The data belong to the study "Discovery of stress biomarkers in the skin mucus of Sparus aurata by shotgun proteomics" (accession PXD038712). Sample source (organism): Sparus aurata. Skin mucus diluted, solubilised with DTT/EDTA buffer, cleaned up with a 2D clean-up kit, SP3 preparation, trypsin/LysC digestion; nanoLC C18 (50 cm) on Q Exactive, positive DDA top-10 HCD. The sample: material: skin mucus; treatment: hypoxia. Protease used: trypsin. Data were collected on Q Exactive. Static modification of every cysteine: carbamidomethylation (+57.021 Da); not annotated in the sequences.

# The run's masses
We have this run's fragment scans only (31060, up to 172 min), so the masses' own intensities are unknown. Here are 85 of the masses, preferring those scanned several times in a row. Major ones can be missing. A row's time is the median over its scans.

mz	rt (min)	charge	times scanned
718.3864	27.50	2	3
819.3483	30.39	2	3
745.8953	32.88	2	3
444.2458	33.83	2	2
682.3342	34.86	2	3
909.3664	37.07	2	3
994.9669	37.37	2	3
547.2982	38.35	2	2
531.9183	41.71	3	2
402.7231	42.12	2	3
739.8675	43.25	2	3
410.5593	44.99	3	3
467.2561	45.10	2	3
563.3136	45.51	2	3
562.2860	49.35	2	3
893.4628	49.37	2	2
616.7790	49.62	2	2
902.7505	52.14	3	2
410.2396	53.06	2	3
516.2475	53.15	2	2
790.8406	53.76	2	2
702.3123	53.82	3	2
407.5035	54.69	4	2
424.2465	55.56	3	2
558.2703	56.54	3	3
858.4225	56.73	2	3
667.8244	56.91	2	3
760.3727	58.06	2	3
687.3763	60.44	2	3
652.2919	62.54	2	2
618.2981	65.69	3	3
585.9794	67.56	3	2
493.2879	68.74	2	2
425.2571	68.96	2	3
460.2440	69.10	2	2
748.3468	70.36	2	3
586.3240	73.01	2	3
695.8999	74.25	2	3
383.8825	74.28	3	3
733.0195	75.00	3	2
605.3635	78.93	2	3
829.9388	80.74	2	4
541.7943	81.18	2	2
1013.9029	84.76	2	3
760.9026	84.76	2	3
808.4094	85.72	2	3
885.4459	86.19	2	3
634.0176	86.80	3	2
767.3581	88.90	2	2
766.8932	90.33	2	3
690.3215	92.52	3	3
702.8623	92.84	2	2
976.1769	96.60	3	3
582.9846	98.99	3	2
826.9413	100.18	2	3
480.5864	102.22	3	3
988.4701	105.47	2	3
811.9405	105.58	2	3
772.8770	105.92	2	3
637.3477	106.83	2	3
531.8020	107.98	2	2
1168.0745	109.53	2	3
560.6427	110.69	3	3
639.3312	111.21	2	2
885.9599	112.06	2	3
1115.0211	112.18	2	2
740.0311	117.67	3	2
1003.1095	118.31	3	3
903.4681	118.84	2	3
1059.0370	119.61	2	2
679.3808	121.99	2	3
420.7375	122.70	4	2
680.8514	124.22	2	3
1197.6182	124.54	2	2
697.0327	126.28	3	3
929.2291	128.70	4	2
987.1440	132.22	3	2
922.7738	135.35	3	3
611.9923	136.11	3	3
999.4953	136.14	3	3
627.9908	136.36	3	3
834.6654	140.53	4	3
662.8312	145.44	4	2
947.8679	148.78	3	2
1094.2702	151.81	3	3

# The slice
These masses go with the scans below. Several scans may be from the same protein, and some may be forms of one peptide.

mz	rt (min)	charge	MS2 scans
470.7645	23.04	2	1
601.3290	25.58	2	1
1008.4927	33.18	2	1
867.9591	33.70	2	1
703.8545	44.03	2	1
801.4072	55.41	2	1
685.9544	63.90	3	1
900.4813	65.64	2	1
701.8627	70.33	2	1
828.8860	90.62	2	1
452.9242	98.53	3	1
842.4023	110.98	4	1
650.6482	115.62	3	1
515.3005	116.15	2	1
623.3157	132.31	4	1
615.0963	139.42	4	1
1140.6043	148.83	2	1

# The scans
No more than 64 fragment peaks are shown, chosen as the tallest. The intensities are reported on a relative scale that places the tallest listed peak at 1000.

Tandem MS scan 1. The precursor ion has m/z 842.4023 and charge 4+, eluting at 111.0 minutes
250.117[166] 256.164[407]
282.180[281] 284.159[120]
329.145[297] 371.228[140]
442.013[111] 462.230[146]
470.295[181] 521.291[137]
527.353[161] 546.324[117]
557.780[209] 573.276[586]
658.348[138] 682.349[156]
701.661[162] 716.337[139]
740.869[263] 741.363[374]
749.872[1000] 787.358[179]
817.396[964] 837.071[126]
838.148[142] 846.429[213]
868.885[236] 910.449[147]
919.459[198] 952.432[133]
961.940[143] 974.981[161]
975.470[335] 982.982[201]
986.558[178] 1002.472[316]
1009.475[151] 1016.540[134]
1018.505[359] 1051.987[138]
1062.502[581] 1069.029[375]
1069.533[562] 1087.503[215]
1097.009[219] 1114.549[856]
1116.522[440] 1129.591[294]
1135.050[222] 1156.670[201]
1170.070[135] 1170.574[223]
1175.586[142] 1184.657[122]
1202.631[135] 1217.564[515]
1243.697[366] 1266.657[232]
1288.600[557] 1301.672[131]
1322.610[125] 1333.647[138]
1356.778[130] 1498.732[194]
Fragment annotation: y5 = 521.291 | y6 = 658.348 | y8 = 846.429 | y9 = 975.470 | y10 = 1062.502 | y11 = 1175.586 | y13 = 1333.647 | b11 = 1322.610 | b13^2 = 787.358 | b14^2 = 868.885 | b18-H2O^2 = 1051.987 | b19-H2O^2 = 1087.503 | parent-NH3^4 = 838.148
Proposed sequence: LSHTEDHNQFLHNYPSLSALSESTHSSSIK (90%)
From: a variant or close relative of Tripartite motif-containing protein 16-like (A0A671VRY4)

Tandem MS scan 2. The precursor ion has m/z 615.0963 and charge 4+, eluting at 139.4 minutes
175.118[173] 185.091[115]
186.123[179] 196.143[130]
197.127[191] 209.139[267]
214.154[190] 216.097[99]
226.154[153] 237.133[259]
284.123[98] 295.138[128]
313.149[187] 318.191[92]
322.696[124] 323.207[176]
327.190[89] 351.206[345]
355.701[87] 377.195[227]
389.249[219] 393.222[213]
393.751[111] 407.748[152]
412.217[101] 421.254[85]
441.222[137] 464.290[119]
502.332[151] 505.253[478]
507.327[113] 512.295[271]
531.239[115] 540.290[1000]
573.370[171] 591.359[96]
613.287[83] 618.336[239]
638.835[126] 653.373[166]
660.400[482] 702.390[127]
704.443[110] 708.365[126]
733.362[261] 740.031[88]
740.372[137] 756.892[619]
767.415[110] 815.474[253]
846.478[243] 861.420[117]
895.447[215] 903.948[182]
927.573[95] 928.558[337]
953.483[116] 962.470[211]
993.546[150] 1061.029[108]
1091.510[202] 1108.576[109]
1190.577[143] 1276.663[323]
Fragment annotation: y1 = 175.118 | y3 = 377.195 | y4 = 505.253 | y5 = 618.336 | y6 = 733.362 | y7 = 861.420 | y8 = 962.470 | y9 = 1091.510 | y10 = 1190.577 | y12^2 = 708.365 | y13^2 = 756.892 | b5-H2O = 507.327 | b6-H2O^2 = 322.696 | b7-NH3 = 702.390 | b7-H2O^2 = 351.206 | b8-NH3 = 815.474 | b8-H2O^2 = 407.748 | b9-H2O = 927.573 | b9-NH3 = 928.558 | b9-H2O^2 = 464.290 | a2 = 214.154 | internal PPK = 323.207 | internal LGLH = 421.254
Proposed sequence: QILGLHGLLPPKVETQDIQAMR (99%)
From: Malic enzyme (ME2, A0A671UBY2)
Likely interfering peptide: HVVGFLGGSPSQVSEGKEPADFWSALGGKK, 5+, precursor 615.12. Ions: b2 = 237.133 | y4 = 389.249 | b4 = 393.222 | y5 = 502.332 | b5 = 540.290 | y6 = 573.370 | b6 = 653.373 | y7 = 660.400 | b8 = 767.415 | y8 = 846.478 | y9 = 993.546 | y10 = 1108.576 | y12 = 1276.663

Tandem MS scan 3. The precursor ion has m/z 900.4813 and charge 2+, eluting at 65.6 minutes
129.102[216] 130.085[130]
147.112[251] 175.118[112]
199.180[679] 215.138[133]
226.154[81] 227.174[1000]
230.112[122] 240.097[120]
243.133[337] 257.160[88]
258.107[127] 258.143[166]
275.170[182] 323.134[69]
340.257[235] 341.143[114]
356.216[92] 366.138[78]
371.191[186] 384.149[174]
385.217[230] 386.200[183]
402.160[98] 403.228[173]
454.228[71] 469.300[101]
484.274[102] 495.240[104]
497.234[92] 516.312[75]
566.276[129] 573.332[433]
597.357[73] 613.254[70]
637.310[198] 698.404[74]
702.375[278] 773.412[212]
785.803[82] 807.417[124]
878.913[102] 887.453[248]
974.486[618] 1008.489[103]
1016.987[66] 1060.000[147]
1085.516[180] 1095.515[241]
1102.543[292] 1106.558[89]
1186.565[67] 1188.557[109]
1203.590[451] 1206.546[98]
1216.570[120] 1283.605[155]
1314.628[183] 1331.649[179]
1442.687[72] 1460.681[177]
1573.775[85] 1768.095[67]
Fragment annotation: y1 = 147.112 | y2 = 275.170 | y3 = 403.228 | y4 = 516.312 | y5 = 573.332 | y6 = 702.375 | y7 = 773.412 | y8 = 887.453 | y9 = 974.486 | y10 = 1102.543 | y11 = 1203.590 | y12 = 1331.649 | y13 = 1460.681 | y14 = 1573.775 | b2 = 227.174 | b3 = 340.257 | b4 = 469.300 | b5 = 597.357 | b6 = 698.404 | y1-H2O = 129.102 | y1-NH3 = 130.085 | y2-H2O = 257.160 | y2-NH3 = 258.143 | y3-H2O = 385.217 | y3-NH3 = 386.200 | y10-NH3 = 1085.516 | y11-NH3 = 1186.565 | y12-NH3 = 1314.628 | y13-H2O = 1442.687 | a2 = 199.180 | internal LE-CO = 215.138 | internal QT = 230.112 | internal EQ-H2O = 240.097 | internal LE = 243.133 | internal EQ = 258.107 | internal LLE = 356.216 | internal LEQ = 371.191 | internal SNAE = 402.160 | internal LLEQ = 484.274
Proposed sequence: LLLEQTQSNAEGLQQK (99%)
From: A-kinase anchoring protein 9 (AKAP9, A0A671W395)

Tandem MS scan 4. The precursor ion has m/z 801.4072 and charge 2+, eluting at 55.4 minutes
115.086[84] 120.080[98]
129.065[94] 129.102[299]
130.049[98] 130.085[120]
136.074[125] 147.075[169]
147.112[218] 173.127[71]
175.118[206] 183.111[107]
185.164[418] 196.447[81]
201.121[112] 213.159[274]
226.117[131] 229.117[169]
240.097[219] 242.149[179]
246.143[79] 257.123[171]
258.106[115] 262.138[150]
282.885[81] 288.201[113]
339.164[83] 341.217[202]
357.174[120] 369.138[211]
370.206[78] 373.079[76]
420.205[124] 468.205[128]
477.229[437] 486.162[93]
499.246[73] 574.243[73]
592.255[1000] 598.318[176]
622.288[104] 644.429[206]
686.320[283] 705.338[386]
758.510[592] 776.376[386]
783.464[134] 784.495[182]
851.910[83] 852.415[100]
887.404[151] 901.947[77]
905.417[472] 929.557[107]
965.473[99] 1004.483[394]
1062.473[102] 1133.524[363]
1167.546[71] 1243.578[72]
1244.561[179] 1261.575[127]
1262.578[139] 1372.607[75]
Fragment annotation: y1 = 147.112 | y2 = 262.138 | y4 = 420.205 | y5 = 477.229 | y6 = 592.255 | y7 = 705.338 | y8 = 776.376 | y9 = 905.417 | y10 = 1004.483 | y11 = 1133.524 | y12 = 1261.575 | b2 = 213.159 | b3 = 341.217 | b5 = 598.318 | y1-H2O = 129.102 | y1-NH3 = 130.085 | y6-H2O = 574.243 | y9-H2O = 887.404 | y12-H2O = 1243.578 | y12-NH3 = 1244.561 | y12-H2O^2 = 622.288 | y13-NH3 = 1372.607 | y13-H2O^2 = 686.320 | a2 = 185.164 | internal EV-CO = 201.121 | internal EV = 229.117 | internal QE-H2O = 240.097 | internal LQ = 242.149 | internal QQ = 257.123 | internal QE = 258.106 | internal QEV-H2O = 339.164 | internal QEV = 357.174 | internal LQQ = 370.206 | internal LQQE = 499.246 | y12 isotope = 1262.578
Proposed sequence: VLQQEVEAIN[Deamidated]GSADK (99%)
From: a variant or close relative of Tripartite motif-containing protein 16-like (A0A671VRY4)

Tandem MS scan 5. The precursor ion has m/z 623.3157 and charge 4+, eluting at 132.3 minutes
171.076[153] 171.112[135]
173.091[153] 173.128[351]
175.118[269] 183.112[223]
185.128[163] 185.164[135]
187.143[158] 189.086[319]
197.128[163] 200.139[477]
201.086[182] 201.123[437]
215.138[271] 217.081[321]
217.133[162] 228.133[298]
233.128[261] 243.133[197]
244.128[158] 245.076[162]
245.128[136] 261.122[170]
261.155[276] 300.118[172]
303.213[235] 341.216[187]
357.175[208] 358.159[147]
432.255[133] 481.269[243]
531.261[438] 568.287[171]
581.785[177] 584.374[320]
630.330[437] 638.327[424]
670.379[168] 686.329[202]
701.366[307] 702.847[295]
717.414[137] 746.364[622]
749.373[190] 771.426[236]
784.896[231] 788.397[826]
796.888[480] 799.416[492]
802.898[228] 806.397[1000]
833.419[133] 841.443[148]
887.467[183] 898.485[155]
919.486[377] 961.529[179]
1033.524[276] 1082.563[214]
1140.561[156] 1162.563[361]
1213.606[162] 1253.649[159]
Fragment annotation: y2 = 303.213 | y3 = 432.255 | y6 = 749.373 | y7 = 806.397 | y8 = 919.486 | y9 = 1033.524 | y10 = 1162.563 | y10^2 = 581.785 | y11^2 = 638.327 | y12^2 = 702.847 | y13^2 = 746.364 | y14^2 = 796.888 | b6 = 670.379 | b7 = 799.416 | b8 = 898.485 | a7 = 771.426 | internal IEN = 357.175 | internal DEI = 358.159
Proposed sequence: LKDEIAEVTSEIENLGSTEERK (90%)
From: Cytohesin 1a (CYTH1, A0A671YRR8)

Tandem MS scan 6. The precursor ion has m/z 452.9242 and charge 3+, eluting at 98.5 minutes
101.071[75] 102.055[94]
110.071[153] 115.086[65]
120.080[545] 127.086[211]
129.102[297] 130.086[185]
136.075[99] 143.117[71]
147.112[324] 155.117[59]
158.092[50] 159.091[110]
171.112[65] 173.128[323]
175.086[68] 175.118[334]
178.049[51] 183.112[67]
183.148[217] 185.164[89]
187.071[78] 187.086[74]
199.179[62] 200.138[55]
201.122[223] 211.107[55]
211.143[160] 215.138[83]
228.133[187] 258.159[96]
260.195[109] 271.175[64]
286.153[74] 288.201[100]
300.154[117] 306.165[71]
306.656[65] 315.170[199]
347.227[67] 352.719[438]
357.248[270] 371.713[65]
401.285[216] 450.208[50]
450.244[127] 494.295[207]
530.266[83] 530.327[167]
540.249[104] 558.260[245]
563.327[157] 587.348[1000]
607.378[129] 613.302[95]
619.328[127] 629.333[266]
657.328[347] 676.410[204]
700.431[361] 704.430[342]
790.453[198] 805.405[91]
Fragment annotation: y1 = 175.118 | y2 = 288.201 | y3 = 401.285 | y4 = 530.327 | y5 = 587.348 | y6 = 700.431 | b5 = 558.260 | b6 = 657.328 | y1-NH3 = 158.092 | y2-NH3 = 271.175 | b5-H2O = 540.249 | a5 = 530.266 | a6 = 629.333 | internal LGE = 300.154 | Imm-E = 102.055
Proposed sequence: GNRETVLGELLR (99%)
From: V-type proton ATPase subunit G (ATP6V1G1, A0A671W205)

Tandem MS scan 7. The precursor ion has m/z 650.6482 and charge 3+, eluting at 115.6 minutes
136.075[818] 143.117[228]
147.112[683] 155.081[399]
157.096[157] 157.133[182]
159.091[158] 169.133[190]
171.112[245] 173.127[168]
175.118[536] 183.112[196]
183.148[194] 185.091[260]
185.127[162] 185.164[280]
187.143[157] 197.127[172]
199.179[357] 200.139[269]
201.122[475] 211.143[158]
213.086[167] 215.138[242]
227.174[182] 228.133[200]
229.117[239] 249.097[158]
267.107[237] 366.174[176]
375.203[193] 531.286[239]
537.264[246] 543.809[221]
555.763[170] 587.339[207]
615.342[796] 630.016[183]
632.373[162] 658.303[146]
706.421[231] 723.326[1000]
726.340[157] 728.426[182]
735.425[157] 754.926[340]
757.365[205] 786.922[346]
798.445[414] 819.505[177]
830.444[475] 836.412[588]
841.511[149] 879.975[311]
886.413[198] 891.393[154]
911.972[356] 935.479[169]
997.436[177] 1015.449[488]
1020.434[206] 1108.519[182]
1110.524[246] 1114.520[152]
Fragment annotation: y1 = 147.112 | y4 = 537.264 | y6 = 723.326 | y7 = 836.412 | y8 = 935.479 | b2 = 185.091 | b6 = 658.303 | b7 = 757.365 | b8 = 886.413 | b9 = 1015.449 | b10 = 1114.520 | b9-H2O = 997.436 | a2 = 157.096
Proposed sequence: SPTKDEVEEVIGEFQDK (99%)
From: A-kinase anchoring protein 9 (AKAP9, A0A671W395)

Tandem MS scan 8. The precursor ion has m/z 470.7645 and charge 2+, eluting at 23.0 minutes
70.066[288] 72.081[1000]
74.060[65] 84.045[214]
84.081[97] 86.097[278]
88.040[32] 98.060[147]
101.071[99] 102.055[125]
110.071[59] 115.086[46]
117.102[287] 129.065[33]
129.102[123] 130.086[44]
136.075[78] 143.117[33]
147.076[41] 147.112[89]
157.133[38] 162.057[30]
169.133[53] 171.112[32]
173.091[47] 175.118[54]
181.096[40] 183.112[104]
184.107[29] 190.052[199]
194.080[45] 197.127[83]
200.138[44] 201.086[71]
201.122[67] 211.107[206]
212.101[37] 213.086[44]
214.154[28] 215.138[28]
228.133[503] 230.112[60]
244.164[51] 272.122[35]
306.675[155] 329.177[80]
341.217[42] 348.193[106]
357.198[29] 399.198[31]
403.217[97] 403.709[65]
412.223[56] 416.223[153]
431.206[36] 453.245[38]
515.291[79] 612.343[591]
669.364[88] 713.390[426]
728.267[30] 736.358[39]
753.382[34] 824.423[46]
Fragment annotation: y1 = 175.118 | y4 = 416.223 | y5 = 515.291 | y6^2 = 306.675 | y7 = 713.390 | y7^2 = 357.198 | b2 = 228.133 | b3 = 329.177 | y4-NH3 = 399.198 | y7-H2O^2 = 348.193 | y8-NH3 = 824.423 | y8-H2O^2 = 412.223 | b2-NH3 = 211.107 | a2 = 200.138 | internal PV-CO = 169.133 | internal PV = 197.127 | internal QT-H2O = 212.101 | internal QT = 230.112 | Imm-P = 70.066 | Imm-V = 72.081 | Imm-T = 74.060 | Imm-Q-NH3 = 84.045 | Imm-Q = 101.071
Proposed sequence: VQTPVSGPR (99%)
From: Tripartite motif-containing protein 16-like (A0A671VRY4)

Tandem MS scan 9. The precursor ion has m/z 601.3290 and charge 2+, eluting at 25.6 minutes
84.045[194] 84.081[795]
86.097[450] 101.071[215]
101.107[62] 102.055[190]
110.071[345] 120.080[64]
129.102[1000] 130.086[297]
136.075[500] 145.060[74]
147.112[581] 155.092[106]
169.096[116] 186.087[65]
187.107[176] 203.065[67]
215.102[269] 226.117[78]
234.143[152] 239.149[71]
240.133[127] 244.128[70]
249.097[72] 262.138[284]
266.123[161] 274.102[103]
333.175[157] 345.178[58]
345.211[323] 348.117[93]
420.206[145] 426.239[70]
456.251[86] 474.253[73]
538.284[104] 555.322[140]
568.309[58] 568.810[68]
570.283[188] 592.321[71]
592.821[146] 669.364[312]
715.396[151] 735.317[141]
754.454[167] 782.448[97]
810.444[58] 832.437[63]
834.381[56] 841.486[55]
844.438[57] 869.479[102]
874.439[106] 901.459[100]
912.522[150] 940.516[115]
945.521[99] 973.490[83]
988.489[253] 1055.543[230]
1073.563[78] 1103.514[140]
Fragment annotation: y1 = 147.112 | y2 = 262.138 | y3 = 333.175 | y4 = 420.206 | b4 = 456.251 | b5 = 555.322 | b6 = 669.364 | b7 = 782.448 | b8 = 869.479 | b9 = 940.516 | b10 = 1055.543 | y1-H2O = 129.102 | y1-NH3 = 130.086 | y2-H2O = 244.128 | b2-NH3 = 239.149 | b8-H2O^2 = 426.239 | a7 = 754.454 | a8 = 841.486 | a9 = 912.522 | parent-H2O^2 = 592.321 | internal SAD = 274.102 | Imm-E-H2O = 84.045 | Imm-K-NH3 = 84.081 | Imm-L/I = 86.097 | Imm-K = 101.107 | Imm-E = 102.055
Proposed sequence: RVEAVNLSADK (99%)
From: Tripartite motif-containing protein 16-like (LOC115593625, A0A671Y2N3)

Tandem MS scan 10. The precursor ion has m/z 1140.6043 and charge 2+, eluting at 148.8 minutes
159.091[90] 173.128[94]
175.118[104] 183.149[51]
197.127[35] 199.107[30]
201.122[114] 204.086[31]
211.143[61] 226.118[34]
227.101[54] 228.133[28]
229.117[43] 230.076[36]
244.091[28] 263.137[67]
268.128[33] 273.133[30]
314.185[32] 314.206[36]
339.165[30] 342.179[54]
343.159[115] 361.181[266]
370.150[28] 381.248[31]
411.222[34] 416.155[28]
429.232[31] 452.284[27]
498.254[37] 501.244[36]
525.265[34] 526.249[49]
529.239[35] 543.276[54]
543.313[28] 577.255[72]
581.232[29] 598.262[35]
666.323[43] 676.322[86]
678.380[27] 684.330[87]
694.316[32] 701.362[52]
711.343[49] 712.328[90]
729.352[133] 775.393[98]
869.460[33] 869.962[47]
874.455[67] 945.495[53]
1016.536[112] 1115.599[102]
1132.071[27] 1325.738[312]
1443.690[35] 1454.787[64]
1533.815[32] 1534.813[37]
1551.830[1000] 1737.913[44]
Fragment annotation: y1 = 175.118 | y3 = 361.181 | y5 = 577.255 | y6 = 676.322 | y7 = 775.393 | y8 = 874.455 | y9 = 945.495 | y10 = 1016.536 | y11 = 1115.599 | y13 = 1325.738 | y14 = 1454.787 | y15 = 1551.830 | y16 = 1737.913 | y16^2 = 869.460 | b2 = 201.122 | b3 = 314.206 | b4 = 429.232 | b5 = 543.276 | b6 = 729.352 | y15-H2O = 1533.815 | y15-NH3 = 1534.813 | b4-H2O = 411.222 | b5-H2O = 525.265 | b5-NH3 = 526.249 | b6-H2O = 711.343 | b6-NH3 = 712.328 | a2 = 173.128 | a6 = 701.362 | parent-NH3^2 = 1132.071 | internal PI-CO = 183.149 | internal PE-CO = 199.107 | internal PI = 211.143 | internal PE = 227.101 | internal LD = 229.117 | internal DN = 230.076 | internal LDN = 343.159 | internal PIVA = 381.248 | internal DNW = 416.155 | internal PIVAA = 452.284 | internal LDNW = 529.239 | Imm-W = 159.091 | y16^2 isotope = 869.962
Proposed sequence: SILDNWPEPIVAAVVVTDGER (90%)
From: Malic enzyme (ME2, A0A671UBY2)

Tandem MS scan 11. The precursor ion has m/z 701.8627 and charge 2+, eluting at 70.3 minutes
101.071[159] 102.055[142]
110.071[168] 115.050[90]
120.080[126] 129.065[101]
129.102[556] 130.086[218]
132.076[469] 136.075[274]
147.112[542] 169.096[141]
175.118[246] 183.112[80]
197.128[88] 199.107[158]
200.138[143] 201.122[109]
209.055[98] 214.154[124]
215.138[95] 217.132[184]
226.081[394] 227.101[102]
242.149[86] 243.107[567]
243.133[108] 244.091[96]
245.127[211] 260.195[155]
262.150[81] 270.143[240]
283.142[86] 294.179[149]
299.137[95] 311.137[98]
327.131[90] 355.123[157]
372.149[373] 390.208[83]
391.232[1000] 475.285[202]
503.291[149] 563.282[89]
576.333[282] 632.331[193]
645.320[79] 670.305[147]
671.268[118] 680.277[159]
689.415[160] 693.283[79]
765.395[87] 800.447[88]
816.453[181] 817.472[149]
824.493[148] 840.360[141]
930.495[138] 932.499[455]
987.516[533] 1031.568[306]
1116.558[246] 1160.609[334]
Fragment annotation: y1 = 147.112 | y2 = 260.195 | y4 = 475.285 | y5 = 576.333 | y6 = 689.415 | y7 = 817.472 | y8 = 932.499 | y9 = 1031.568 | y10 = 1160.609 | b2 = 243.107 | b3 = 372.149 | y1-H2O = 129.102 | y1-NH3 = 130.086 | y7-NH3 = 800.447 | b2-NH3 = 226.081 | b3-NH3 = 355.123 | Imm-Q = 101.071 | Imm-E = 102.055
Proposed sequence: NQEVDQLTSQLK (99%)
From: A-kinase anchoring protein 9 (AKAP9, A0A671W395)
Likely interfering peptide: SSLEGNLAEIQSR, 2+, precursor 702.36. Ions: y1 = 175.118 | y2 = 262.150 | y3 = 390.208 | y4 = 503.291 | y5 = 632.331 | y7 = 816.453 | y8 = 930.495 | y9 = 987.516 | y10 = 1116.558

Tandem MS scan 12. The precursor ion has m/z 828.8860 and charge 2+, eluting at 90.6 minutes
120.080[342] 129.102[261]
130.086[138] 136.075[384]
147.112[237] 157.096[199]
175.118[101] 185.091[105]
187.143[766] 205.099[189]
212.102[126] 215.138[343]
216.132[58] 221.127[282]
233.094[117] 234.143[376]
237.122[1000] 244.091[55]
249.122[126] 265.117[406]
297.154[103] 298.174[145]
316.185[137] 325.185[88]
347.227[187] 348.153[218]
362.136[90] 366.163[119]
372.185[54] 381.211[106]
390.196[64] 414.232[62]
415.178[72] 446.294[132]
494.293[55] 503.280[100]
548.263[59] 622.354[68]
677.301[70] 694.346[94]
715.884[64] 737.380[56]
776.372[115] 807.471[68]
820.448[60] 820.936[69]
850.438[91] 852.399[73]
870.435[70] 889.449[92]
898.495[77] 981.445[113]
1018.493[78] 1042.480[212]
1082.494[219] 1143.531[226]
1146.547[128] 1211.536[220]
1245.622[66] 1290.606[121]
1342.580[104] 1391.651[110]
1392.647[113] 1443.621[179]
Fragment annotation: nothing assigned
Proposed sequence: no peptide assigned

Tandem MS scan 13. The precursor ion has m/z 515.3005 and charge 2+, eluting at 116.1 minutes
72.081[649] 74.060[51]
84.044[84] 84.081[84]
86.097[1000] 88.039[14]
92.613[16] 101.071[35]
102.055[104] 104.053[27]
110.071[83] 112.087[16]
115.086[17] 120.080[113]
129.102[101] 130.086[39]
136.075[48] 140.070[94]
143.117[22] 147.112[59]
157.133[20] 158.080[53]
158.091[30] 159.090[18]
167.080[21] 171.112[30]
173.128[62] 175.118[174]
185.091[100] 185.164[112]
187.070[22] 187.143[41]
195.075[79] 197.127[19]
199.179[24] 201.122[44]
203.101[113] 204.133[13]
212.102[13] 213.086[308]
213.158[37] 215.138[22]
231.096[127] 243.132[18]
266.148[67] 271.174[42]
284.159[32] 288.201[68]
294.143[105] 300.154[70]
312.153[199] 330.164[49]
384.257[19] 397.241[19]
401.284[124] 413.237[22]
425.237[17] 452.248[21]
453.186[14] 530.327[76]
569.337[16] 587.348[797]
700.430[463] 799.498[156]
Relative to scan 6, the neutral mass is about 327.16 Da lighter. The peaks in common include that scan's y1, y2, y3, y4, y5 and y6. Moved by the same mass: that scan's b5 to 231.096 (b2 here), b6 to 330.164 (b3 here).
Fragment annotation: y1 = 175.118 | y2 = 288.201 | y3 = 401.284 | y4 = 530.327 | y5 = 587.348 | y6 = 700.430 | y7 = 799.498 | b2 = 231.096 | b3 = 330.164 | y1-NH3 = 158.091 | y2-NH3 = 271.174 | y3-NH3 = 384.257 | y5-H2O = 569.337 | b2-H2O = 213.086 | b3-H2O = 312.153 | b4-H2O = 425.237 | a1 = 102.055 | a2 = 203.101 | internal LG-CO = 143.117 | internal LG = 171.112 | internal TV-CO = 173.128 | internal VL-CO = 185.164 | internal GE = 187.070 | internal TV = 201.122 | internal VL = 213.158 | internal EL-CO = 215.138 | internal EL = 243.132 | internal LGE = 300.154 | internal LGEL = 413.237 | Imm-V = 72.081 | Imm-T = 74.060 | Imm-E-H2O = 84.044 | Imm-L/I = 86.097 | Imm-R-NH3 = 112.087
Proposed sequence: ETVLGELLR (99%)
From: V-type proton ATPase subunit G (ATP6V1G1, A0A671W205)

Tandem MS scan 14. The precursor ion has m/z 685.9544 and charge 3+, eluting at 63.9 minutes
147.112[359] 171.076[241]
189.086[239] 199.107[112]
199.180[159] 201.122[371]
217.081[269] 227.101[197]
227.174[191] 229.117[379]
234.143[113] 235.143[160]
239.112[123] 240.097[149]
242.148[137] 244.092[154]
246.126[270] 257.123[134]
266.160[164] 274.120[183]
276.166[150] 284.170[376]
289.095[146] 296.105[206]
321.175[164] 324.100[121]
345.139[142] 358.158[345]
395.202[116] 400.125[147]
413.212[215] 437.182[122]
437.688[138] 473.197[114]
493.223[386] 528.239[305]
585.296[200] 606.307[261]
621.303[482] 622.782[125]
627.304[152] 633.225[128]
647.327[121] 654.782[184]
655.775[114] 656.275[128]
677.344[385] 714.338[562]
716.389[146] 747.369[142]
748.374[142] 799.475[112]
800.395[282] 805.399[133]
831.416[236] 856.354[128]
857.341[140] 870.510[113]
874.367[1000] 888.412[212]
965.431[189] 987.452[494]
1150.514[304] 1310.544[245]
Fragment annotation: y1 = 147.112 | y2 = 284.170 | y3 = 413.212 | y4 = 528.239 | y5 = 627.304 | y6 = 714.338 | y7 = 874.367 | y7^2 = 437.688 | y8 = 987.452 | y9 = 1150.514 | y10 = 1310.544 | y10^2 = 655.775 | y13^2 = 856.354 | b2 = 217.081 | b3 = 345.139 | b4 = 473.197 | b5 = 633.225 | y2-H2O = 266.160 | y3-H2O = 395.202 | y7-NH3 = 857.341 | a2 = 189.086 | internal ICY = 437.182 | y10^2 isotope = 656.275
Proposed sequence: TDQQCICYLCSVDEHK (70%); alternatively TDQQCICYICSVDEHK (30%)
Leucine and isoleucine cannot be told apart here.
From: a variant or close relative of Tripartite motif-containing protein 16-like (A0A671VRY4)
Likely interfering peptide: VEEVYEGGPECQALGDSSK, 3+, precursor 685.30. Ions: b2 = 229.117 | y2 = 234.143 | y3 = 321.175 | b3 = 358.158 | y5 = 493.223 | y6 = 606.307 | y7 = 677.344 | y8 = 805.399 | y9 = 965.431

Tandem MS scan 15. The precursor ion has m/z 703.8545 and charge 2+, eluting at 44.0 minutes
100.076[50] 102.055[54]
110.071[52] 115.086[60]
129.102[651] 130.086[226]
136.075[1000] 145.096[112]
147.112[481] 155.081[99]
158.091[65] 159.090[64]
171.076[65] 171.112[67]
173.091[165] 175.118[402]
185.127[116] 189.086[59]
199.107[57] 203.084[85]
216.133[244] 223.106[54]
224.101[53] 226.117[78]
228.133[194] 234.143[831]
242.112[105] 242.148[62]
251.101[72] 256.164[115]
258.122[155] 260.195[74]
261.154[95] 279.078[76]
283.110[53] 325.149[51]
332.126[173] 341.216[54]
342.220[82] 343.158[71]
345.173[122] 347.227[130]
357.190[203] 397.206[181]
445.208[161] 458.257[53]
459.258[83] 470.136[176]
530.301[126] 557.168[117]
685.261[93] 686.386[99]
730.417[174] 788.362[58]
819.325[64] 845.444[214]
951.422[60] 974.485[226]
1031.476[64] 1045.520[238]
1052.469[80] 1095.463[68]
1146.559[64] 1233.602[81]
Fragment annotation: y1 = 175.118 | y4 = 530.301 | y6 = 730.417 | y7 = 845.444 | y8 = 974.485 | y9 = 1045.520 | y10 = 1146.559 | y11 = 1233.602 | b2 = 173.091 | y1-NH3 = 158.091 | b2-H2O = 155.081 | b3-H2O = 242.112 | b4-H2O = 343.158 | a2 = 145.096 | Imm-E = 102.055
Proposed sequence: ATSTAEDSLNQIR via the M+1 peak (90%)
From: Apolipoprotein A-IV (LOC115578371, A0A671Z2I7)
Likely interfering peptide: LAAVTYNGVDNNR, 2+, precursor 703.85. Ions: b2 = 185.127 | b3 = 256.164 | y7 = 788.362 | y8 = 951.422 | y9 = 1052.469

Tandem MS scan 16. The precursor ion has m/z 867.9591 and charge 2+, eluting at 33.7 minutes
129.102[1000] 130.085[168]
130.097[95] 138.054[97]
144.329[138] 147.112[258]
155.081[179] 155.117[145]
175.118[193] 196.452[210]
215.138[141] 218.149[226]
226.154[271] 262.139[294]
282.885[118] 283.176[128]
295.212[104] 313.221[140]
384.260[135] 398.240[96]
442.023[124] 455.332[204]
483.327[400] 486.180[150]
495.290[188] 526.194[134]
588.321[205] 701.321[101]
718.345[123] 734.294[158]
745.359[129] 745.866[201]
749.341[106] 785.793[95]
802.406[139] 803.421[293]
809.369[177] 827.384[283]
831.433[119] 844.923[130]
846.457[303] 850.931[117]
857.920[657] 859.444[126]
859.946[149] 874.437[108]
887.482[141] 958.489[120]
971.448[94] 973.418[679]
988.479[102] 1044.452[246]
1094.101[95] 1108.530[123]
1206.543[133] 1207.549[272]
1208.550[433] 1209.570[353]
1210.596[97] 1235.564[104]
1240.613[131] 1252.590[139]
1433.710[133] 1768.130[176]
Fragment annotation: y1 = 147.112 | y2 = 218.149 | y6 = 718.345 | y8 = 874.437 | y9 = 988.479 | y11 = 1252.590 | b3 = 313.221 | b4 = 384.260 | b5 = 483.327 | y1-H2O = 129.102 | y1-NH3 = 130.085 | y6-NH3 = 701.321 | y9-NH3 = 971.448 | y11-NH3 = 1235.564 | b3-H2O = 295.212 | a5 = 455.332 | parent-NH3^2 = 859.444 | parent-NH3^2 isotope = 859.946
Proposed sequence: KLAAVTYNGVDNNR[Deamidated]AK (90%); alternatively KLAAVTYNGVDNN[Deamidated]RAK (5%)
The fragments leave the site open.
From: Septin (SEPTIN7, A0A671WQN1)

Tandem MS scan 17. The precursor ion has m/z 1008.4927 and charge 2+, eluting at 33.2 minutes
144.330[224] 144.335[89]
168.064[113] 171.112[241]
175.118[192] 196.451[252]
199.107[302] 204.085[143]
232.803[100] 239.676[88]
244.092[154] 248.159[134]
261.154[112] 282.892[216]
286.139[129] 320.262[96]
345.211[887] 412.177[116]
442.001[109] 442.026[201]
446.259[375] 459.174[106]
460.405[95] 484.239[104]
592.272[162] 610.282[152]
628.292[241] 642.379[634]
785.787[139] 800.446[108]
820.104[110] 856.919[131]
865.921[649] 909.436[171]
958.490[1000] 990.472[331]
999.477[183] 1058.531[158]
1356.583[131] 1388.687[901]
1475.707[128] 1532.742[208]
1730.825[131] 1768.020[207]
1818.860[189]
Fragment annotation: y2 = 248.159 | y3 = 345.211 | y4 = 446.259 | y6 = 642.379 | y8 = 800.446 | y14 = 1388.687 | y15 = 1475.707 | y16 = 1532.742 | y18 = 1730.825 | y18^2 = 865.921 | y19^2 = 909.436 | b2 = 199.107 | b3 = 286.139 | b5 = 484.239 | b7 = 628.292 | y18-H2O^2 = 856.919 | b7-H2O = 610.282 | b15-H2O = 1356.583 | a2 = 171.112 | parent-H2O^2 = 999.477
Proposed sequence: TPSPTGSPETSSSSAPVTPTK (99%)
From: Deubiquitinating protein VCPIP1 (VCPIP1, A0A671X7Y6)

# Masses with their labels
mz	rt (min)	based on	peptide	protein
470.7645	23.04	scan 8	VQTPVSGPR	Tripartite motif-containing protein 16-like (A0A671VRY4)
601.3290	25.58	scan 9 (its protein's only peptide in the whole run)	RVEAVNLSADK	Tripartite motif-containing protein 16-like (A0A671Y2N3) (rests on one peptide)
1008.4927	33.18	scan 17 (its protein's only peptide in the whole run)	TPSPTGSPETSSSSAPVTPTK	VCPIP1 (rests on one peptide)
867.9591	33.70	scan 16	KLAAVTYNGVDNNR[Deamidated]AK (site uncertain)	SEPTIN7
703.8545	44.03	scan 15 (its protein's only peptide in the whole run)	ATSTAEDSLNQIR via the M+1 peak	Apolipoprotein A-IV (A0A671Z2I7) (rests on one peptide)
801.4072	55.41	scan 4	VLQQEVEAIN[Deamidated]GSADK	a variant or close relative of Tripartite motif-containing protein 16-like (A0A671VRY4)
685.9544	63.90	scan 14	TDQQCICYLCSVDEHK (I or L uncertain)	a variant or close relative of Tripartite motif-containing protein 16-like (A0A671VRY4)
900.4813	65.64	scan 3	LLLEQTQSNAEGLQQK	AKAP9
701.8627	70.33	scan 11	NQEVDQLTSQLK	AKAP9
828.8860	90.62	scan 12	unlabelled	-
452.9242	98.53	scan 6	GNRETVLGELLR	ATP6V1G1
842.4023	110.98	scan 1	LSHTEDHNQFLHNYPSLSALSESTHSSSIK	a variant or close relative of Tripartite motif-containing protein 16-like (A0A671VRY4)
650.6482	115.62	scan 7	SPTKDEVEEVIGEFQDK	AKAP9
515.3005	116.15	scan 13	ETVLGELLR	ATP6V1G1
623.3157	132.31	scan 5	LKDEIAEVTSEIENLGSTEERK	CYTH1
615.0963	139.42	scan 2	QILGLHGLLPPKVETQDIQAMR	ME2
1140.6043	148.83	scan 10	SILDNWPEPIVAAVVVTDGER	ME2

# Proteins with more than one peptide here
- Scans 1, 4, 8 and 14: 4 peptides of Tripartite motif-containing protein 16-like (A0A671VRY4) or of its close relatives.
- Scans 2 and 10: 2 peptides of Malic enzyme (ME2, A0A671UBY2). These scans cover residues 49-70 and 148-168 of its 584 residues.
- Scans 3, 7 and 11: 3 peptides of A-kinase anchoring protein 9 (AKAP9, A0A671W395). These scans cover residues 1228-1239, 1579-1594 and 1760-1776 of its 2590 residues.
- Scans 6 and 13: 2 peptides of V-type proton ATPase subunit G (ATP6V1G1, A0A671W205). These scans cover residues 90-101 of its 118 residues.